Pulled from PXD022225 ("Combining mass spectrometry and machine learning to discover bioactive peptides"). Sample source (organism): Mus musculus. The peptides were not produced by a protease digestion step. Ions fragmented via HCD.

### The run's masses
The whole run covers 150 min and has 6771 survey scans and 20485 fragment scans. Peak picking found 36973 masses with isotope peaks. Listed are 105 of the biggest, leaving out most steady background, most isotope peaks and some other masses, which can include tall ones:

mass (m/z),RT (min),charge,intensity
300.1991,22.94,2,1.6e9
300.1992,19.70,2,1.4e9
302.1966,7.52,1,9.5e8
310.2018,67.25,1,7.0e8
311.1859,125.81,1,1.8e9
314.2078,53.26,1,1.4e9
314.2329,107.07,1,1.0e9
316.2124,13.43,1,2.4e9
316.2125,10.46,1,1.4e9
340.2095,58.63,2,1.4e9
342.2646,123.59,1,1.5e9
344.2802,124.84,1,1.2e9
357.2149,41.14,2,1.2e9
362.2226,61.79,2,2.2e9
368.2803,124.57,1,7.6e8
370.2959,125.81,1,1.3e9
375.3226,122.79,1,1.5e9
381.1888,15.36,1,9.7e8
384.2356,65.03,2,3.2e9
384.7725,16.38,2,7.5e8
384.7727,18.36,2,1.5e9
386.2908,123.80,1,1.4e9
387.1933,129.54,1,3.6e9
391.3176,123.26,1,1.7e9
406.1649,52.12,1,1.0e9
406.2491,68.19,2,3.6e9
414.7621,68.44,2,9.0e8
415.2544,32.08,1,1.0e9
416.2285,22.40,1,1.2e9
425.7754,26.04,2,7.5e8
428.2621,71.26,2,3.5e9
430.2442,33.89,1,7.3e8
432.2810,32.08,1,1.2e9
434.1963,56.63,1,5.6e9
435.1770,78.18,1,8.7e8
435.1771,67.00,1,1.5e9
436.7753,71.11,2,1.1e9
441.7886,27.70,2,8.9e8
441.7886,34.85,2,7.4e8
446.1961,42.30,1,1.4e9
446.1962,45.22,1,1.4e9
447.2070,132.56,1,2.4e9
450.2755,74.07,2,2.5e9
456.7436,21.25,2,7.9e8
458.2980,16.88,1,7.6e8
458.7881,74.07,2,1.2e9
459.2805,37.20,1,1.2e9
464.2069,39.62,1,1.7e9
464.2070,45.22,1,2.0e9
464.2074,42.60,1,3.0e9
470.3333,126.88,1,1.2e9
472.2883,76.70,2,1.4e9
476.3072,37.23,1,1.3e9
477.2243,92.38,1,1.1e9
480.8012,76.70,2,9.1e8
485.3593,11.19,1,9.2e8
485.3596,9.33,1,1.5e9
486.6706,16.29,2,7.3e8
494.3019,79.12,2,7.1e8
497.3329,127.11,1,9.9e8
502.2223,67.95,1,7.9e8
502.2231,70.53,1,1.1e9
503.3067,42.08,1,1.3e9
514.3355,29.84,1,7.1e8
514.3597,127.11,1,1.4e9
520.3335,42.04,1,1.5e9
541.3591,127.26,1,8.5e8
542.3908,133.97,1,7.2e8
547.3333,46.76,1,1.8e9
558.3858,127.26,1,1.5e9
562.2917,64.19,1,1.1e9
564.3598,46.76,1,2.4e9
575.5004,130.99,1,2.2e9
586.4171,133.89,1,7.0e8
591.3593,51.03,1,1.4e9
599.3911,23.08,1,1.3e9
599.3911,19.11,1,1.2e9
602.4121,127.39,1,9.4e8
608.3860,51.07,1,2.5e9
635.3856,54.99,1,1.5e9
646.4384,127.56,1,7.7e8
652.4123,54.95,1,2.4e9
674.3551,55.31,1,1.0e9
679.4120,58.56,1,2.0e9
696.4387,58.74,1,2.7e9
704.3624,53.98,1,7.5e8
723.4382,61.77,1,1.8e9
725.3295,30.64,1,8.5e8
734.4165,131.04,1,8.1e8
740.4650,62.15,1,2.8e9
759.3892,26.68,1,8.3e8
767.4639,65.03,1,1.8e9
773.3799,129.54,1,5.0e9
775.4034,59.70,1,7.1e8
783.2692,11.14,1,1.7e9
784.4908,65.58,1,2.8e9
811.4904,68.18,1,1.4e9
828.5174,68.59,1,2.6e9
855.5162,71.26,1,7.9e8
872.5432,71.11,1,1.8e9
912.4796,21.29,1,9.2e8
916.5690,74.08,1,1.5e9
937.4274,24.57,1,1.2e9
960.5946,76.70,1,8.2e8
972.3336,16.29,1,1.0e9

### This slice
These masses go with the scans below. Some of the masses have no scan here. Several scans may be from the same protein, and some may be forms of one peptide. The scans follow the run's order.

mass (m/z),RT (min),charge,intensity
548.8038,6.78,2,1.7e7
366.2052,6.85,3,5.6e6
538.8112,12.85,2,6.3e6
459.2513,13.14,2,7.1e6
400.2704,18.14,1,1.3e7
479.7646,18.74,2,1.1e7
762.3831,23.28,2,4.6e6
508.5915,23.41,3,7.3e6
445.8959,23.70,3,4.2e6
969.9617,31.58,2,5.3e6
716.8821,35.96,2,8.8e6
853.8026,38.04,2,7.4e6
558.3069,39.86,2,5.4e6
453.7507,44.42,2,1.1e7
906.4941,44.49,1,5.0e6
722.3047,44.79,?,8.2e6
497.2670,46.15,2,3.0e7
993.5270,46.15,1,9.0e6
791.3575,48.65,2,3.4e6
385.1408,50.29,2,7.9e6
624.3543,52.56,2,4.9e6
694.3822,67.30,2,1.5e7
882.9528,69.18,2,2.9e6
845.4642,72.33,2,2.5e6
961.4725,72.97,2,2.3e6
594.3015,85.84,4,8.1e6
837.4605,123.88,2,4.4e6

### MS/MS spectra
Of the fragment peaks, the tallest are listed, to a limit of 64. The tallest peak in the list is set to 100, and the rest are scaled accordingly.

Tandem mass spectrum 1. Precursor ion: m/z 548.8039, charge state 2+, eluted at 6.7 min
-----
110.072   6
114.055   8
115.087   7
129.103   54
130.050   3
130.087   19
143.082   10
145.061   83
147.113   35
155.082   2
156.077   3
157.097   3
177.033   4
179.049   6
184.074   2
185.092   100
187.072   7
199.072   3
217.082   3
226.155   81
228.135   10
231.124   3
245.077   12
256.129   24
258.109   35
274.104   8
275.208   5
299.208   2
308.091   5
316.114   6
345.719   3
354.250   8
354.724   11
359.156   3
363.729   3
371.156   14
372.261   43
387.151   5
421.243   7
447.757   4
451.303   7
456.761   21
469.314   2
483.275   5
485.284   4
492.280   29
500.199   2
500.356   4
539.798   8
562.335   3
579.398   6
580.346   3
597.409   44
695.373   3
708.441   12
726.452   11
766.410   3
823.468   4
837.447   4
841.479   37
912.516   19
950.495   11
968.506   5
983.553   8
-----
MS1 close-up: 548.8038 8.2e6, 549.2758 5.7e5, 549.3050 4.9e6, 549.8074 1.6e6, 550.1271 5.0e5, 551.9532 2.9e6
Labelled peaks:
114.055  b1
115.087  int AA-CO
129.103  y1-H2O
130.087  y1-NH3
143.082  int AA
147.113  y1
157.097  a2
185.092  b2
187.072  int AD
217.082  int DE-CO
226.155  int PK
228.135  a3
245.077  int DE
256.129  b3
258.109  int AAD
275.208  y2
299.208  y5++
316.114  int ADE
354.250  y3-H2O
354.724  y6-H2O++
363.729  y6++
371.156  b4
372.261  y3
387.151  int AADE
421.243  y7++
447.757  y8-H2O++
451.303  int PKPK
456.761  y8++
483.275  y9-H2O++
492.280  y9++
500.199  b5
500.356  y4
539.798  precursor-H2O++
597.409  y5
708.441  y6-H2O
726.452  y6
823.468  y7-H2O
841.479  y7
912.516  y8
950.495  b9
983.553  y9
Peptide: [Acetyl]-AAADEPKPKK
Confidence in the match: very strong, 99%

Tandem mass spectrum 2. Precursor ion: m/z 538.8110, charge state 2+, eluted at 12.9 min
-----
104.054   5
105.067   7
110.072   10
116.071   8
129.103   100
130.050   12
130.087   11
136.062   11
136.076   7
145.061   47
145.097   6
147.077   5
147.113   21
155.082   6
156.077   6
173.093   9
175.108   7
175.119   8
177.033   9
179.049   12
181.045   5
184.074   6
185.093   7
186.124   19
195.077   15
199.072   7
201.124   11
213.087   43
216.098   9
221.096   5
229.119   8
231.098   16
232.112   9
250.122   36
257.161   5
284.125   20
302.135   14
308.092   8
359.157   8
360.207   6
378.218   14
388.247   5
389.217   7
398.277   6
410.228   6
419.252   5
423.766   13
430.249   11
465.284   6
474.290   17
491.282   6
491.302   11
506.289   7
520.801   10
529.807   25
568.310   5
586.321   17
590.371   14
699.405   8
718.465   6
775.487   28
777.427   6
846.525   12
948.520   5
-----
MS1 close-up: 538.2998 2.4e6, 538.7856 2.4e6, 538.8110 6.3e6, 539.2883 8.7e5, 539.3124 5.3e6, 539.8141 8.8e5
Labelled peaks: no ion series assigned
Peptide: no peptide assigned

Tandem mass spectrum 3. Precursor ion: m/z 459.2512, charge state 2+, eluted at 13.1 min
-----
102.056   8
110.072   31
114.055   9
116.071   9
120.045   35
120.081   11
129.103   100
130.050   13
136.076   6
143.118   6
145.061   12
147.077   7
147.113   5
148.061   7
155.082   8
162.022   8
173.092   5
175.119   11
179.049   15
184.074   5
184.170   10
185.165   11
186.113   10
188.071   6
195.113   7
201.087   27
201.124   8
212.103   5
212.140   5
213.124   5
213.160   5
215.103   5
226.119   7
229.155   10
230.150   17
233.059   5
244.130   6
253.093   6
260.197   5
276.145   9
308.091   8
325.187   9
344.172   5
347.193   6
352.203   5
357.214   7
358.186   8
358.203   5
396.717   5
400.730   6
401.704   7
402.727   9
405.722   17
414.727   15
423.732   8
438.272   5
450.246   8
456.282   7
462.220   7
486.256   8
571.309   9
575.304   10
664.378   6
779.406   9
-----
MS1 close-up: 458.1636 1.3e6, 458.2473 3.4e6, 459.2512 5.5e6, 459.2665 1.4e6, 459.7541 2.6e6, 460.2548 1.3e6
Labelled peaks:
102.056  imm(E)
114.055  b1
201.087  y2-H2O
215.103  b2
325.187  b3-H2O
347.193  y3
352.203  y6++
357.214  int KID
402.727  y7++
405.722  b7-H2O++
414.727  b7++
438.272  b4-H2O
450.246  precursor-H2O++
456.282  b4
462.220  y4
486.256  int IDKE
571.309  b5
575.304  y5
Peptide: [Acetyl]-ATKIDKEA
Confidence in the match: very strong, 99%

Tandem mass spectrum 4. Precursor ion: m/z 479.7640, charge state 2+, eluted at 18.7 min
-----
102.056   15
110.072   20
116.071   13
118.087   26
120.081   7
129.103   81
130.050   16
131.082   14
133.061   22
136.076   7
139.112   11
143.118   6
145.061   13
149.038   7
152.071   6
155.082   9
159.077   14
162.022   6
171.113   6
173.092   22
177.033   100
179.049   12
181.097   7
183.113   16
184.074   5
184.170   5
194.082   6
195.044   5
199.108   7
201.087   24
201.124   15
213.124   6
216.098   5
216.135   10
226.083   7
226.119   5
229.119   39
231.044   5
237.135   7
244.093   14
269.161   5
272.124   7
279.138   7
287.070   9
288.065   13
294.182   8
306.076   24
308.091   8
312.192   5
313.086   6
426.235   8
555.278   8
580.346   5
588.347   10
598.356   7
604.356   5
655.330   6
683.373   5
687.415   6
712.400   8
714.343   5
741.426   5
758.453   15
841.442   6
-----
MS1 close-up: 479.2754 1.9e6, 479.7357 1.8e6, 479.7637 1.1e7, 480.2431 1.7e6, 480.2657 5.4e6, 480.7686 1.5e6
Labelled peaks:
102.056  imm(E)
118.087  y1
131.082  a2
159.077  b2
229.119  y2-H2O
269.161  b3-H2O
580.346  b6-H2O
598.356  b6
655.330  y6-NH3
712.400  b7
841.442  b8
Peptide: ASKPTLNEV
Confidence in the match: very strong, 99%

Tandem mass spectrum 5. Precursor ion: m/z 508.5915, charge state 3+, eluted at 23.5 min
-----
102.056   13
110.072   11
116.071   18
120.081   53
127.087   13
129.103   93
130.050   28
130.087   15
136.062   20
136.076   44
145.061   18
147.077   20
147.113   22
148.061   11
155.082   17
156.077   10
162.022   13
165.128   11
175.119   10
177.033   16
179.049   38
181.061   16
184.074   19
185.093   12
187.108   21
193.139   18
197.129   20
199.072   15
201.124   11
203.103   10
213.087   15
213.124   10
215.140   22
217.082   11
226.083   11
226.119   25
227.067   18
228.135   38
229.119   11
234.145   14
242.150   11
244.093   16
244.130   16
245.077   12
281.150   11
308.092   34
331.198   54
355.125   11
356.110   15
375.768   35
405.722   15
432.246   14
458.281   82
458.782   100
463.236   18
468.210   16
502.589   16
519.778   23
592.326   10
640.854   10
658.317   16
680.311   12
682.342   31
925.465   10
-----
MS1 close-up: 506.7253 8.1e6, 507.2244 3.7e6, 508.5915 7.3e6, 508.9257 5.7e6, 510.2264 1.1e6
Labelled peaks:
102.056  imm(E)
129.103  y1-H2O
130.087  y1-NH3
136.076  imm(Y)
147.113  y1
226.083  b2-H2O
227.067  b2-NH3
234.145  y2
244.093  b2
331.198  y3
355.125  b3-H2O
356.110  b3-NH3
405.722  y7++
432.246  y4
463.236  y8++
468.210  b4-H2O
502.589  precursor-H2O+++
519.778  y9++
682.342  y6
925.465  y8
Peptide: QDEIIDKSYTPSK
Confidence in the match: very strong, 99%

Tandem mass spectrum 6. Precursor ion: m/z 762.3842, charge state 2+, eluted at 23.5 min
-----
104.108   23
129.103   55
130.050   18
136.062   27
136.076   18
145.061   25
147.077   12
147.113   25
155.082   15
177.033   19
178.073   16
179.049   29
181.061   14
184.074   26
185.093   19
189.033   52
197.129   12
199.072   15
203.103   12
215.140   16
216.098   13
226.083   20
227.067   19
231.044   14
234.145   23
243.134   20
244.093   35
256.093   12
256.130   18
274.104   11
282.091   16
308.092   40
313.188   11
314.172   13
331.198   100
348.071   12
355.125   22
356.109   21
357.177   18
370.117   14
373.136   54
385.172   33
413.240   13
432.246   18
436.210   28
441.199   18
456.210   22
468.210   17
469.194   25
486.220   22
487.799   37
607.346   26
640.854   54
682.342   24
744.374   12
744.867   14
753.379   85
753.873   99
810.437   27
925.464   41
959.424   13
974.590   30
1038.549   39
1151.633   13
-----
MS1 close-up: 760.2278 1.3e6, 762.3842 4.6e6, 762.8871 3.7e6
Same neutral mass as scan 5, in a different charge state and at about the same time. The peaks in common include scan 5's b2, y1, y2, y3, y4, y6 and y8.
Labelled peaks:
129.103  y1-H2O
136.076  imm(Y)
147.113  y1
185.093  int PS
215.140  int EI-CO
216.098  a2
226.083  b2-H2O
227.067  b2-NH3
234.145  y2
243.134  int EI
244.093  b2
313.188  y3-H2O
314.172  y3-NH3
331.198  y3
355.125  b3-H2O
356.109  b3-NH3
373.136  b3
432.246  y4
468.210  b4-H2O
469.194  b4-NH3
486.220  b4
682.342  y6
753.379  precursor-H2O++
753.873  precursor-NH3++
810.437  y7
925.464  y8
1038.549  y9
1151.633  y10
Peptide: QDEIIDKSYTPSK
Confidence in the match: very strong, 99%

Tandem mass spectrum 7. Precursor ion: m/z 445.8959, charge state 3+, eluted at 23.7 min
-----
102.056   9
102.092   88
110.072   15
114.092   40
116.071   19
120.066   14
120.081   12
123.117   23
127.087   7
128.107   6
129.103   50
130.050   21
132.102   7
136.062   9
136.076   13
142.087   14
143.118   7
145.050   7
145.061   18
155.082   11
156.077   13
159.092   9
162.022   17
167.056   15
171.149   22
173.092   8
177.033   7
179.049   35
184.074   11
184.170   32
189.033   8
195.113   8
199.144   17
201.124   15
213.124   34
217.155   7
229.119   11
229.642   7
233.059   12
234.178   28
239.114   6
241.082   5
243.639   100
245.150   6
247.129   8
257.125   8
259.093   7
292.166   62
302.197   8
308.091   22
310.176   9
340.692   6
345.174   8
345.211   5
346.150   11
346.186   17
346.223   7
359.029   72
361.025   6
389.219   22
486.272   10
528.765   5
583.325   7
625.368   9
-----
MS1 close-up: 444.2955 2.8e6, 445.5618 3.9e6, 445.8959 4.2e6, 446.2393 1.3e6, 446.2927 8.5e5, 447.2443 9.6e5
Labelled peaks:
195.113  b2
292.166  b3
389.219  b4
486.272  b5
583.325  b6
Peptide: PPPPPPPPPM[Oxidation]QPA
Confidence in the match: strong, 90%

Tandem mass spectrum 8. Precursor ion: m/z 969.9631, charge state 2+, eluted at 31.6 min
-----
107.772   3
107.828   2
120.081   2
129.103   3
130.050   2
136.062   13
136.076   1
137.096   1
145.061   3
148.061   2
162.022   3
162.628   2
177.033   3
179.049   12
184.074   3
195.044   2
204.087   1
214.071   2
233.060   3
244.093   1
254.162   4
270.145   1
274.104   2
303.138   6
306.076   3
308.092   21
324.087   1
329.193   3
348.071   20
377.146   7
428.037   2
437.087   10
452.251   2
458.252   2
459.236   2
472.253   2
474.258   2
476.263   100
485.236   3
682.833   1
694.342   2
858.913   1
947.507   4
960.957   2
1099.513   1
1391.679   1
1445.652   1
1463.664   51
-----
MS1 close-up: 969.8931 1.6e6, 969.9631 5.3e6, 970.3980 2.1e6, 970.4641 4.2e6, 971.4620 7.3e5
Labelled peaks: no ion series assigned
Peptide: unassigned

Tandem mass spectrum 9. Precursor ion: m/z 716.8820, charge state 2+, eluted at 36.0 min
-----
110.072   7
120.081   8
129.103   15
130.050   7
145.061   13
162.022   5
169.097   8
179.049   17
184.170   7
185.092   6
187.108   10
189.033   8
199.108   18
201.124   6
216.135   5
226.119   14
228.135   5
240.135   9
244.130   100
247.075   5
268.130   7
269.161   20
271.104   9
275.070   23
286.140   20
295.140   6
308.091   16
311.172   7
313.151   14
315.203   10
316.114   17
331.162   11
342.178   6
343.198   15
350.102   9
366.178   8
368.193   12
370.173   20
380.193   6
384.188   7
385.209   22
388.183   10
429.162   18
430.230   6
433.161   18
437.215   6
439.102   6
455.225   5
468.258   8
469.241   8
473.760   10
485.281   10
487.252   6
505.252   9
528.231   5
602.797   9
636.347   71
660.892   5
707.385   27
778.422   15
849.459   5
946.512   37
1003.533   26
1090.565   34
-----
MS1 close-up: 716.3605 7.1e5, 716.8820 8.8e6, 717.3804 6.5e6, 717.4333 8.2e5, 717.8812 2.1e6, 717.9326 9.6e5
Labelled peaks:
110.072  imm(H)
145.061  b2
169.097  int PA
187.108  int VS
216.135  a3
226.119  b3-H2O
240.135  int PAA
244.130  b3
269.161  y2
311.172  int PAAA
313.151  int SGPA
315.203  a4
343.198  b4
368.193  int PAAQ
380.193  y3-NH3
430.230  b5
468.258  y4
469.241  b6-H2O
473.760  y10++
487.252  b6
505.252  int PAAQH
636.347  y6
707.385  y7
778.422  y8
849.459  y9
946.512  y10
1003.533  y11
1090.565  y12
Peptide: SGVVSGPAAAPAAQHL
Confidence in the match: very strong, 99%

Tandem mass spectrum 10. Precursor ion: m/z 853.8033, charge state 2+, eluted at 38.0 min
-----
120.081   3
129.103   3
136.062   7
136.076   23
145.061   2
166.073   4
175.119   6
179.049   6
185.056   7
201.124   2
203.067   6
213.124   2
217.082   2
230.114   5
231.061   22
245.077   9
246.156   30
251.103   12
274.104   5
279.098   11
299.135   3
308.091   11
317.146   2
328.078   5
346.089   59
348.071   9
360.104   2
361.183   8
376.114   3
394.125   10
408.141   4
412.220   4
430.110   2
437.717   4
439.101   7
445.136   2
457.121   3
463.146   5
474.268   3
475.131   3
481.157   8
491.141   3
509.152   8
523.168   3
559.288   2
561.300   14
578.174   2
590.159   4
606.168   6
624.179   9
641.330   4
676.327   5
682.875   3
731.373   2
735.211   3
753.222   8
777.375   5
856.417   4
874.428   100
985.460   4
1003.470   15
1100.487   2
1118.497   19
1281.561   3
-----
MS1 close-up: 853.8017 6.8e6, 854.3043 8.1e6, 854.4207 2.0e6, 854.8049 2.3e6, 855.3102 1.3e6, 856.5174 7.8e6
Labelled peaks: no ion series assigned
Peptide: not identified

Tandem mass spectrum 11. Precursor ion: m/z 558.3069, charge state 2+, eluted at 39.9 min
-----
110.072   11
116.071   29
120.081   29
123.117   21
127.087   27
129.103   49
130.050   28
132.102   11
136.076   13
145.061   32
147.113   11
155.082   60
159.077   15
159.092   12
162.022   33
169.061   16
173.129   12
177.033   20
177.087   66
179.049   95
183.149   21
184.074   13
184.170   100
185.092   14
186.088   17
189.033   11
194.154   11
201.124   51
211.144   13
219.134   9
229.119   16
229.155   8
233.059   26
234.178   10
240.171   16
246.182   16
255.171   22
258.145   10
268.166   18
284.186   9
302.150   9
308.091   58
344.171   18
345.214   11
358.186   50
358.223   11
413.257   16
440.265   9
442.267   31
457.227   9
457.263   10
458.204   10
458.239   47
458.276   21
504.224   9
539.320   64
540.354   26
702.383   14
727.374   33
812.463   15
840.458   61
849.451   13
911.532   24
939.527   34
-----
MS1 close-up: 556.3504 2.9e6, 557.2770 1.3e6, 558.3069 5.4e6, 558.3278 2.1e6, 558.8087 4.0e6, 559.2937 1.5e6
Labelled peaks:
130.050  b1
159.077  y2-H2O
177.087  y2
258.145  y3-H2O
442.267  y5-H2O
727.374  b7
812.463  a8
840.458  b8
911.532  a9
939.527  b9
Peptide: [Acetyl]-SSSRPVALVTG
Confidence in the match: moderate, 65%

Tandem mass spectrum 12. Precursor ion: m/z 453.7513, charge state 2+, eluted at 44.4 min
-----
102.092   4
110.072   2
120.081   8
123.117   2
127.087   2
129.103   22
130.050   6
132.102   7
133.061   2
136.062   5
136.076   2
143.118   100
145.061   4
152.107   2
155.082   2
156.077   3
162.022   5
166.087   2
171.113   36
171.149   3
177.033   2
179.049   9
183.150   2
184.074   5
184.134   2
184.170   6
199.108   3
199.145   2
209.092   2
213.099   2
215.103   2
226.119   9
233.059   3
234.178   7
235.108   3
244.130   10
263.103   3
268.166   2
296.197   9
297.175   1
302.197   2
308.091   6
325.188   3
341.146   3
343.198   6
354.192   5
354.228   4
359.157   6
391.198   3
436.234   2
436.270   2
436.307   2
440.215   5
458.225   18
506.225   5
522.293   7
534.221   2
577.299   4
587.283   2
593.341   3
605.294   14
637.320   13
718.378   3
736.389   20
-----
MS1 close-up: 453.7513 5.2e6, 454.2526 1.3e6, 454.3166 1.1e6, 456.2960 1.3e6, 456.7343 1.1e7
Labelled peaks:
120.081  imm(F)
132.102  y1
143.118  a2
171.113  b2
171.149  int VV-CO
199.145  int VV
215.103  int VD
235.108  int DF-CO
244.130  int DK
263.103  int DF
343.198  int VDK
359.157  int DKD
391.198  int KDF
458.225  int VDKD
506.225  int DKDF
522.293  y4
637.320  y5
718.378  y6-H2O
736.389  y6
Peptide: AVVDKDFL
Confidence in the match: very strong, 98%

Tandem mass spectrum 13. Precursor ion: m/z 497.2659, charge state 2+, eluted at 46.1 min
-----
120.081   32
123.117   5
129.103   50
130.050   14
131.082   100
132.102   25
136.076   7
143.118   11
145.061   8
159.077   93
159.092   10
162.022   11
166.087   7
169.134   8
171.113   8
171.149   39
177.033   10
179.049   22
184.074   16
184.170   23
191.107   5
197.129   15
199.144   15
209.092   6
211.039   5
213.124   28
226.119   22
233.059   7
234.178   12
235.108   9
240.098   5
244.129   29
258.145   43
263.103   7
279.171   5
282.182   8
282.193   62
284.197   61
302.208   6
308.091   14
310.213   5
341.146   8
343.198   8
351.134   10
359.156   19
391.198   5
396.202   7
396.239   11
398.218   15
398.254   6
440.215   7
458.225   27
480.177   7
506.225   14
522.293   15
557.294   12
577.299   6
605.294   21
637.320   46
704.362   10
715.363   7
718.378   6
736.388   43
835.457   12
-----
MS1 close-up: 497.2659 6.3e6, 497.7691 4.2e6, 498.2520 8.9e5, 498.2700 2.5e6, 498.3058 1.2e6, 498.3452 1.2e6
Relative to scan 12, the neutral mass is about 87.03 Da heavier. Shared peaks include that scan's y1, y4, y5 and y6. Moved by the same mass: scan 12's b2 to 258.145 (b3 here).
Labelled peaks:
120.081  imm(F)
131.082  a2
132.102  y1
159.077  b2
258.145  b3
279.171  y2
343.198  int VDK
359.156  int DKD
391.198  int KDF
458.225  int VDKD
506.225  int DKDF
522.293  y4
637.320  y5
715.363  b7
718.378  y6-H2O
736.388  y6
835.457  y7
Peptide: SAVVDKDFL
Confidence in the match: very strong, 99%

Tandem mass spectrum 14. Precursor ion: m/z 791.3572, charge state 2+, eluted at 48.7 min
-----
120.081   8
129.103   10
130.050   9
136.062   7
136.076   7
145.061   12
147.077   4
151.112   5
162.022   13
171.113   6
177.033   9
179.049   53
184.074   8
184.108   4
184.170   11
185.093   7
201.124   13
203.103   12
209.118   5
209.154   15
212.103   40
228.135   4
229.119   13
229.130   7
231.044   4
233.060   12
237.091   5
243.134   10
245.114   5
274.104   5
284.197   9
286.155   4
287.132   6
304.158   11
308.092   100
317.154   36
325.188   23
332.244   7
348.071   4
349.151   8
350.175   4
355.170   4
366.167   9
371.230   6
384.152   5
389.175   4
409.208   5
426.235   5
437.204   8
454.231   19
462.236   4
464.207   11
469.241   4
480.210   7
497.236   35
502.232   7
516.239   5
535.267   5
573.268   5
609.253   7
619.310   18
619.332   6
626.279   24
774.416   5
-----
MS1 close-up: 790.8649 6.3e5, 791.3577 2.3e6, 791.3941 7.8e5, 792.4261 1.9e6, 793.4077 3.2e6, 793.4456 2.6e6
Labelled peaks: no ion series assigned
Peptide: not identified

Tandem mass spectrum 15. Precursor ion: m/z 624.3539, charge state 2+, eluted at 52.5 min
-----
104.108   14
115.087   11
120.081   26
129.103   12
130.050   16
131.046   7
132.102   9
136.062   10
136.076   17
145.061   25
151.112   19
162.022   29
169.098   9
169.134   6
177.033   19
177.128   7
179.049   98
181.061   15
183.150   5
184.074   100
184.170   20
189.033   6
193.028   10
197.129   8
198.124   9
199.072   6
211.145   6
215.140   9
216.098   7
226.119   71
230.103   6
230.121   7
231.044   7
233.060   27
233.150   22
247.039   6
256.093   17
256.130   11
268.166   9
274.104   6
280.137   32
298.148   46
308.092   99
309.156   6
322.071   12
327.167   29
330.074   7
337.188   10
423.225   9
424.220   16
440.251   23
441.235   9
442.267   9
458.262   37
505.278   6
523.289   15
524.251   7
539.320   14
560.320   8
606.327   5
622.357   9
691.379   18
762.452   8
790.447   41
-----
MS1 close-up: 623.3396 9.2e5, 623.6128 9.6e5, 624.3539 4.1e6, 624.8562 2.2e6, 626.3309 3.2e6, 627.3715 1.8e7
Labelled peaks:
132.102  y1
169.134  a2
197.129  b2
215.140  y2-H2O
233.150  y2
268.166  b3
440.251  y4-H2O
441.235  y4-NH3
458.262  y4
505.278  b6-H2O
523.289  b6
539.320  y5-H2O
691.379  b8
762.452  a9
790.447  b9
Peptide: VPAPASPAVPQTL
Confidence in the match: very strong, 99%

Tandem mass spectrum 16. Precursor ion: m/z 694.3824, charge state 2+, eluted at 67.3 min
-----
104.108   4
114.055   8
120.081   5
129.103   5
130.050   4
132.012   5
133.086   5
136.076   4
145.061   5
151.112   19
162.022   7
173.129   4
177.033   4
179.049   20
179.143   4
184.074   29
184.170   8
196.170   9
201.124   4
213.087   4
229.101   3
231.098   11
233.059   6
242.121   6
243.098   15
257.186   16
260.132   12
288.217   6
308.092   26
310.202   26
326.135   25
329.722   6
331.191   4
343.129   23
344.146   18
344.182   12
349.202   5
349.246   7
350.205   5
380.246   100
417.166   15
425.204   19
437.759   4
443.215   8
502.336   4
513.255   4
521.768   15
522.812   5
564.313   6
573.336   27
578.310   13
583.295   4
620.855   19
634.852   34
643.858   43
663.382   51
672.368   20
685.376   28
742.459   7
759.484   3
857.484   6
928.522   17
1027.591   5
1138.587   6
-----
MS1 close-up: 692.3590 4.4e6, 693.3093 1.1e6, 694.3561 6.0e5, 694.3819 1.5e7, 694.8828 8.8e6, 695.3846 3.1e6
Labelled peaks:
114.055  b1
173.129  int TV-CO
201.124  int TV
213.087  int ET-H2O
231.098  int ET
243.098  b2
326.135  b3-H2O
344.146  b3
380.246  y6++
425.204  b4-H2O
437.759  y7++
443.215  b4
502.336  y4
513.255  b9-NH3++
521.768  b9++
522.812  y9++
573.336  y10++
578.310  b10++
634.852  b11++
685.376  precursor-H2O++
742.459  y6-NH3
759.484  y6
857.484  y7-NH3
928.522  y8-NH3
1027.591  y9-NH3
1138.587  b10-NH3
Peptide: [Acetyl]-AETVADTRRLIT
Confidence in the match: very strong, 99%

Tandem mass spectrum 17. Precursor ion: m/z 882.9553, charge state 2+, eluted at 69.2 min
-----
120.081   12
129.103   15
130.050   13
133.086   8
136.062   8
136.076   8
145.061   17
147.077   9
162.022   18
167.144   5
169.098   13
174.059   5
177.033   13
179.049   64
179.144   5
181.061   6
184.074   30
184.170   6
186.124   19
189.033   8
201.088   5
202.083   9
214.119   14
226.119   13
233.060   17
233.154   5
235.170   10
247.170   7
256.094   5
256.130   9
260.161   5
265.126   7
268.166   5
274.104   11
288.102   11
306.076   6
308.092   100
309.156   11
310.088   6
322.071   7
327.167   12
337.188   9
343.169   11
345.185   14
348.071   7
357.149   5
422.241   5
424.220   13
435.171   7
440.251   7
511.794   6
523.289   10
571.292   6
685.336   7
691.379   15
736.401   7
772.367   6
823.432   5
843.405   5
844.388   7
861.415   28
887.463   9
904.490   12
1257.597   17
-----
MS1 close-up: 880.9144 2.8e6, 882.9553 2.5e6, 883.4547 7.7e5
Labelled peaks:
186.124  a2
214.119  b2
274.104  y3-NH3
843.405  y8-H2O
844.388  y8-NH3
861.415  y8
887.463  b10-NH3
904.490  b10
Peptide: NVPAPASPAVPQTLMNSA
Confidence in the match: weak, 60%

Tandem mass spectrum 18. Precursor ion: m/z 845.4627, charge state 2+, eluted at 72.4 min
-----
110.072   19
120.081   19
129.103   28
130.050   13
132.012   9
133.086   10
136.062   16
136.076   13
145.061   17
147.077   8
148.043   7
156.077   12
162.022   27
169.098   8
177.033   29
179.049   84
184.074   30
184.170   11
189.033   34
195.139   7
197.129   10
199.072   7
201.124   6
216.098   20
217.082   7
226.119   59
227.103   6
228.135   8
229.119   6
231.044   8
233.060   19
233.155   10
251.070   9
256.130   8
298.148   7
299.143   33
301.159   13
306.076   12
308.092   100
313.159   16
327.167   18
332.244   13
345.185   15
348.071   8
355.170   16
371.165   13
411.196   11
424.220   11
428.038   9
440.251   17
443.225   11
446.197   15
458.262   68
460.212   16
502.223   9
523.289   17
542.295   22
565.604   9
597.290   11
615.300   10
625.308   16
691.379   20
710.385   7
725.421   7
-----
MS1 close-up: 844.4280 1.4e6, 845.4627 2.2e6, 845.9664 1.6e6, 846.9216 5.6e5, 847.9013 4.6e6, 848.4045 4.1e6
Labelled peaks:
199.072  b2-NH3
216.098  b2
440.251  y4-H2O
443.225  b4
458.262  y4
542.295  b5
710.385  b7
725.421  y7
Peptide: SQLNVPAPASPAVPQTL
Confidence in the match: strong, 90%

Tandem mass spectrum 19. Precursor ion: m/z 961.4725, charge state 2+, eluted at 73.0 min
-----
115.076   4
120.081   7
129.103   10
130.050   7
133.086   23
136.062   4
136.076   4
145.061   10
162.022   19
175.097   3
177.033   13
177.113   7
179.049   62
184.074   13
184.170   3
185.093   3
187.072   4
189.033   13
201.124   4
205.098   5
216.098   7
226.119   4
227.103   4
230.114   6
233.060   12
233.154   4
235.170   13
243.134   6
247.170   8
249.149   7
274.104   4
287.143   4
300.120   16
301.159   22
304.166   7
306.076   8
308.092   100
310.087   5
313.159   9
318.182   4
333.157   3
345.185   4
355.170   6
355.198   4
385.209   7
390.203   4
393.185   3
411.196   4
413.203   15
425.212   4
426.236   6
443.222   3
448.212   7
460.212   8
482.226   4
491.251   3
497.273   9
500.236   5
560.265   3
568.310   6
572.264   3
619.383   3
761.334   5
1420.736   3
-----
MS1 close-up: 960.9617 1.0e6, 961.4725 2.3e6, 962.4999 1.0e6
Labelled peaks: no ion series assigned
Peptide: unidentified

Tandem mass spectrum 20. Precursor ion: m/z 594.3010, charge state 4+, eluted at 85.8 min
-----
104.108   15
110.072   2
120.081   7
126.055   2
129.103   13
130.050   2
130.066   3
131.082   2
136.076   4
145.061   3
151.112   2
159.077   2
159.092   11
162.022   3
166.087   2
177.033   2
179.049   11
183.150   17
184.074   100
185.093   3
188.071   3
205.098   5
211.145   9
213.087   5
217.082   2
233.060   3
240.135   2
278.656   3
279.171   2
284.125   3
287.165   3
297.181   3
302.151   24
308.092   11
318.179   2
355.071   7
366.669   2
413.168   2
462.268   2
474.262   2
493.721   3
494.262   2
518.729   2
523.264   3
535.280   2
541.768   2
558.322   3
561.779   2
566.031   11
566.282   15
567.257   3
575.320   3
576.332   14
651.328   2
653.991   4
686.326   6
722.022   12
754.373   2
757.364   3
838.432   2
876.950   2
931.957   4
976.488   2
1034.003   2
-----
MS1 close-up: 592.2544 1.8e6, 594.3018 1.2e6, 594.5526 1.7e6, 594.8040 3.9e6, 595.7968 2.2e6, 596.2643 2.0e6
Labelled peaks:
110.072  imm(H)
120.081  imm(F)
159.092  imm(W)
183.150  a2
205.098  y1
211.145  b2
284.125  int PDA
302.151  y2
413.168  int PDAE
494.262  b5
541.768  y19++++
566.031  y20++++
566.282  y20++++ 13C
651.328  y17+++
722.022  y19+++
754.373  y20+++
931.957  y16-H2O++
976.488  y17++
1034.003  y18++
Peptide: LPPDAEGPHGQFVQDKKVEPW
Confidence in the match: strong, 90%

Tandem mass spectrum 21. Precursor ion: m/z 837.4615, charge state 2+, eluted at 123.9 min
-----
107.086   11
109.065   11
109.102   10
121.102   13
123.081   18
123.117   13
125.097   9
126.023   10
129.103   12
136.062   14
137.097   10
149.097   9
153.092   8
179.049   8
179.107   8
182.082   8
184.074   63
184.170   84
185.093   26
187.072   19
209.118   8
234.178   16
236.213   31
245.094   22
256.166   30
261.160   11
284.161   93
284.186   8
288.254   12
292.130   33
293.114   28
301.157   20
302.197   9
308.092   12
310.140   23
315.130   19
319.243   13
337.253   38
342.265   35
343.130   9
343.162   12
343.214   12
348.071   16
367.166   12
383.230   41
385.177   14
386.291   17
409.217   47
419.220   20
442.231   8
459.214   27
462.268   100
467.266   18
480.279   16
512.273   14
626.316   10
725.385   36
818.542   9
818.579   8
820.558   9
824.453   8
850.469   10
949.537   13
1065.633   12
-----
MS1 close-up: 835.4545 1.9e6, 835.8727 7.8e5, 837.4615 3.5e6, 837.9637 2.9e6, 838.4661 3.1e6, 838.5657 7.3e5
Labelled peaks:
182.082  y1
185.093  b2
256.166  a3
284.161  b3
292.130  y2-H2O
293.114  y2-NH3
310.140  y2
315.130  int GEQ
343.162  int VEN
383.230  b4
442.231  int VVEN
512.273  b5
626.316  b6
725.385  b7
824.453  b8
850.469  y7
949.537  y8
1065.633  b10
Peptide: [Acetyl]-AAVVENVVKLLGEQY
Confidence in the match: very strong, 99%

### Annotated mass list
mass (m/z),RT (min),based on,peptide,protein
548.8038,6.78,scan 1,[Acetyl]-AAADEPKPKK,Adk
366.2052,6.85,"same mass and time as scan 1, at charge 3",[Acetyl]-AAADEPKPKK,Adk
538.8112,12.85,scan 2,unlabelled,-
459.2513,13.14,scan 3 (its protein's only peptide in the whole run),[Acetyl]-ATKIDKEA,Cotl1 (rests on one peptide)
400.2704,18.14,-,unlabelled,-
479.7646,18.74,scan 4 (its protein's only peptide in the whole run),ASKPTLNEV,Acat1 (rests on one peptide)
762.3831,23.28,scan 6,QDEIIDKSYTPSK,Snx3
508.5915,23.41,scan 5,QDEIIDKSYTPSK,Snx3
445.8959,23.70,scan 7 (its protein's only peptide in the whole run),PPPPPPPPPM[Oxidation]QPA,Ccdc6 (rests on one peptide)
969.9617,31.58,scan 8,unlabelled,-
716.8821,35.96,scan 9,SGVVSGPAAAPAAQHL,Yap1
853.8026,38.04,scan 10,unlabelled,-
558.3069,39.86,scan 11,[Acetyl]-SSSRPVALVTG (uncertain),"Cbr1, if the peptide is right"
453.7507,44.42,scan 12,AVVDKDFL,Adk
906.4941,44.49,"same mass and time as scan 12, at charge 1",AVVDKDFL,Adk
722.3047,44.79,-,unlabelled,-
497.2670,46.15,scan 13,SAVVDKDFL,Adk
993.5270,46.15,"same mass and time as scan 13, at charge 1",SAVVDKDFL,Adk
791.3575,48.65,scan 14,unlabelled,-
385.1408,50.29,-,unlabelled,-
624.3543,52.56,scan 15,VPAPASPAVPQTL,Yap1
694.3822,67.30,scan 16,[Acetyl]-AETVADTRRLIT,Snx3
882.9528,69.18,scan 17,NVPAPASPAVPQTLMNSA (uncertain),"Yap1, if the peptide is right"
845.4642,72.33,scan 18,SQLNVPAPASPAVPQTL,Yap1
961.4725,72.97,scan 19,unlabelled,-
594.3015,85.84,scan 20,LPPDAEGPHGQFVQDKKVEPW,Cbr1
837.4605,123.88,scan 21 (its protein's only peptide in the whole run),[Acetyl]-AAVVENVVKLLGEQY,Dpf2 (rests on one peptide)

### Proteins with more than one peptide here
- Scans 1, 12 and 13: 3 peptides of Adenosine kinase (Adk, P55264). These scans cover residues 2-11 and 36-44 of its 361 residues.
- Scans 5, 6 and 16: 2 peptides of Sorting nexin-3 (Snx3, O70492). These scans cover residues 2-13 and 146-158 of its 162 residues.
- Scans 9, 15 and 18: 3 peptides of Transcriptional coactivator YAP1 (Yap1, P46938). These scans cover residues 130-145 and 193-209 of its 488 residues. Scan 17 may belong here too.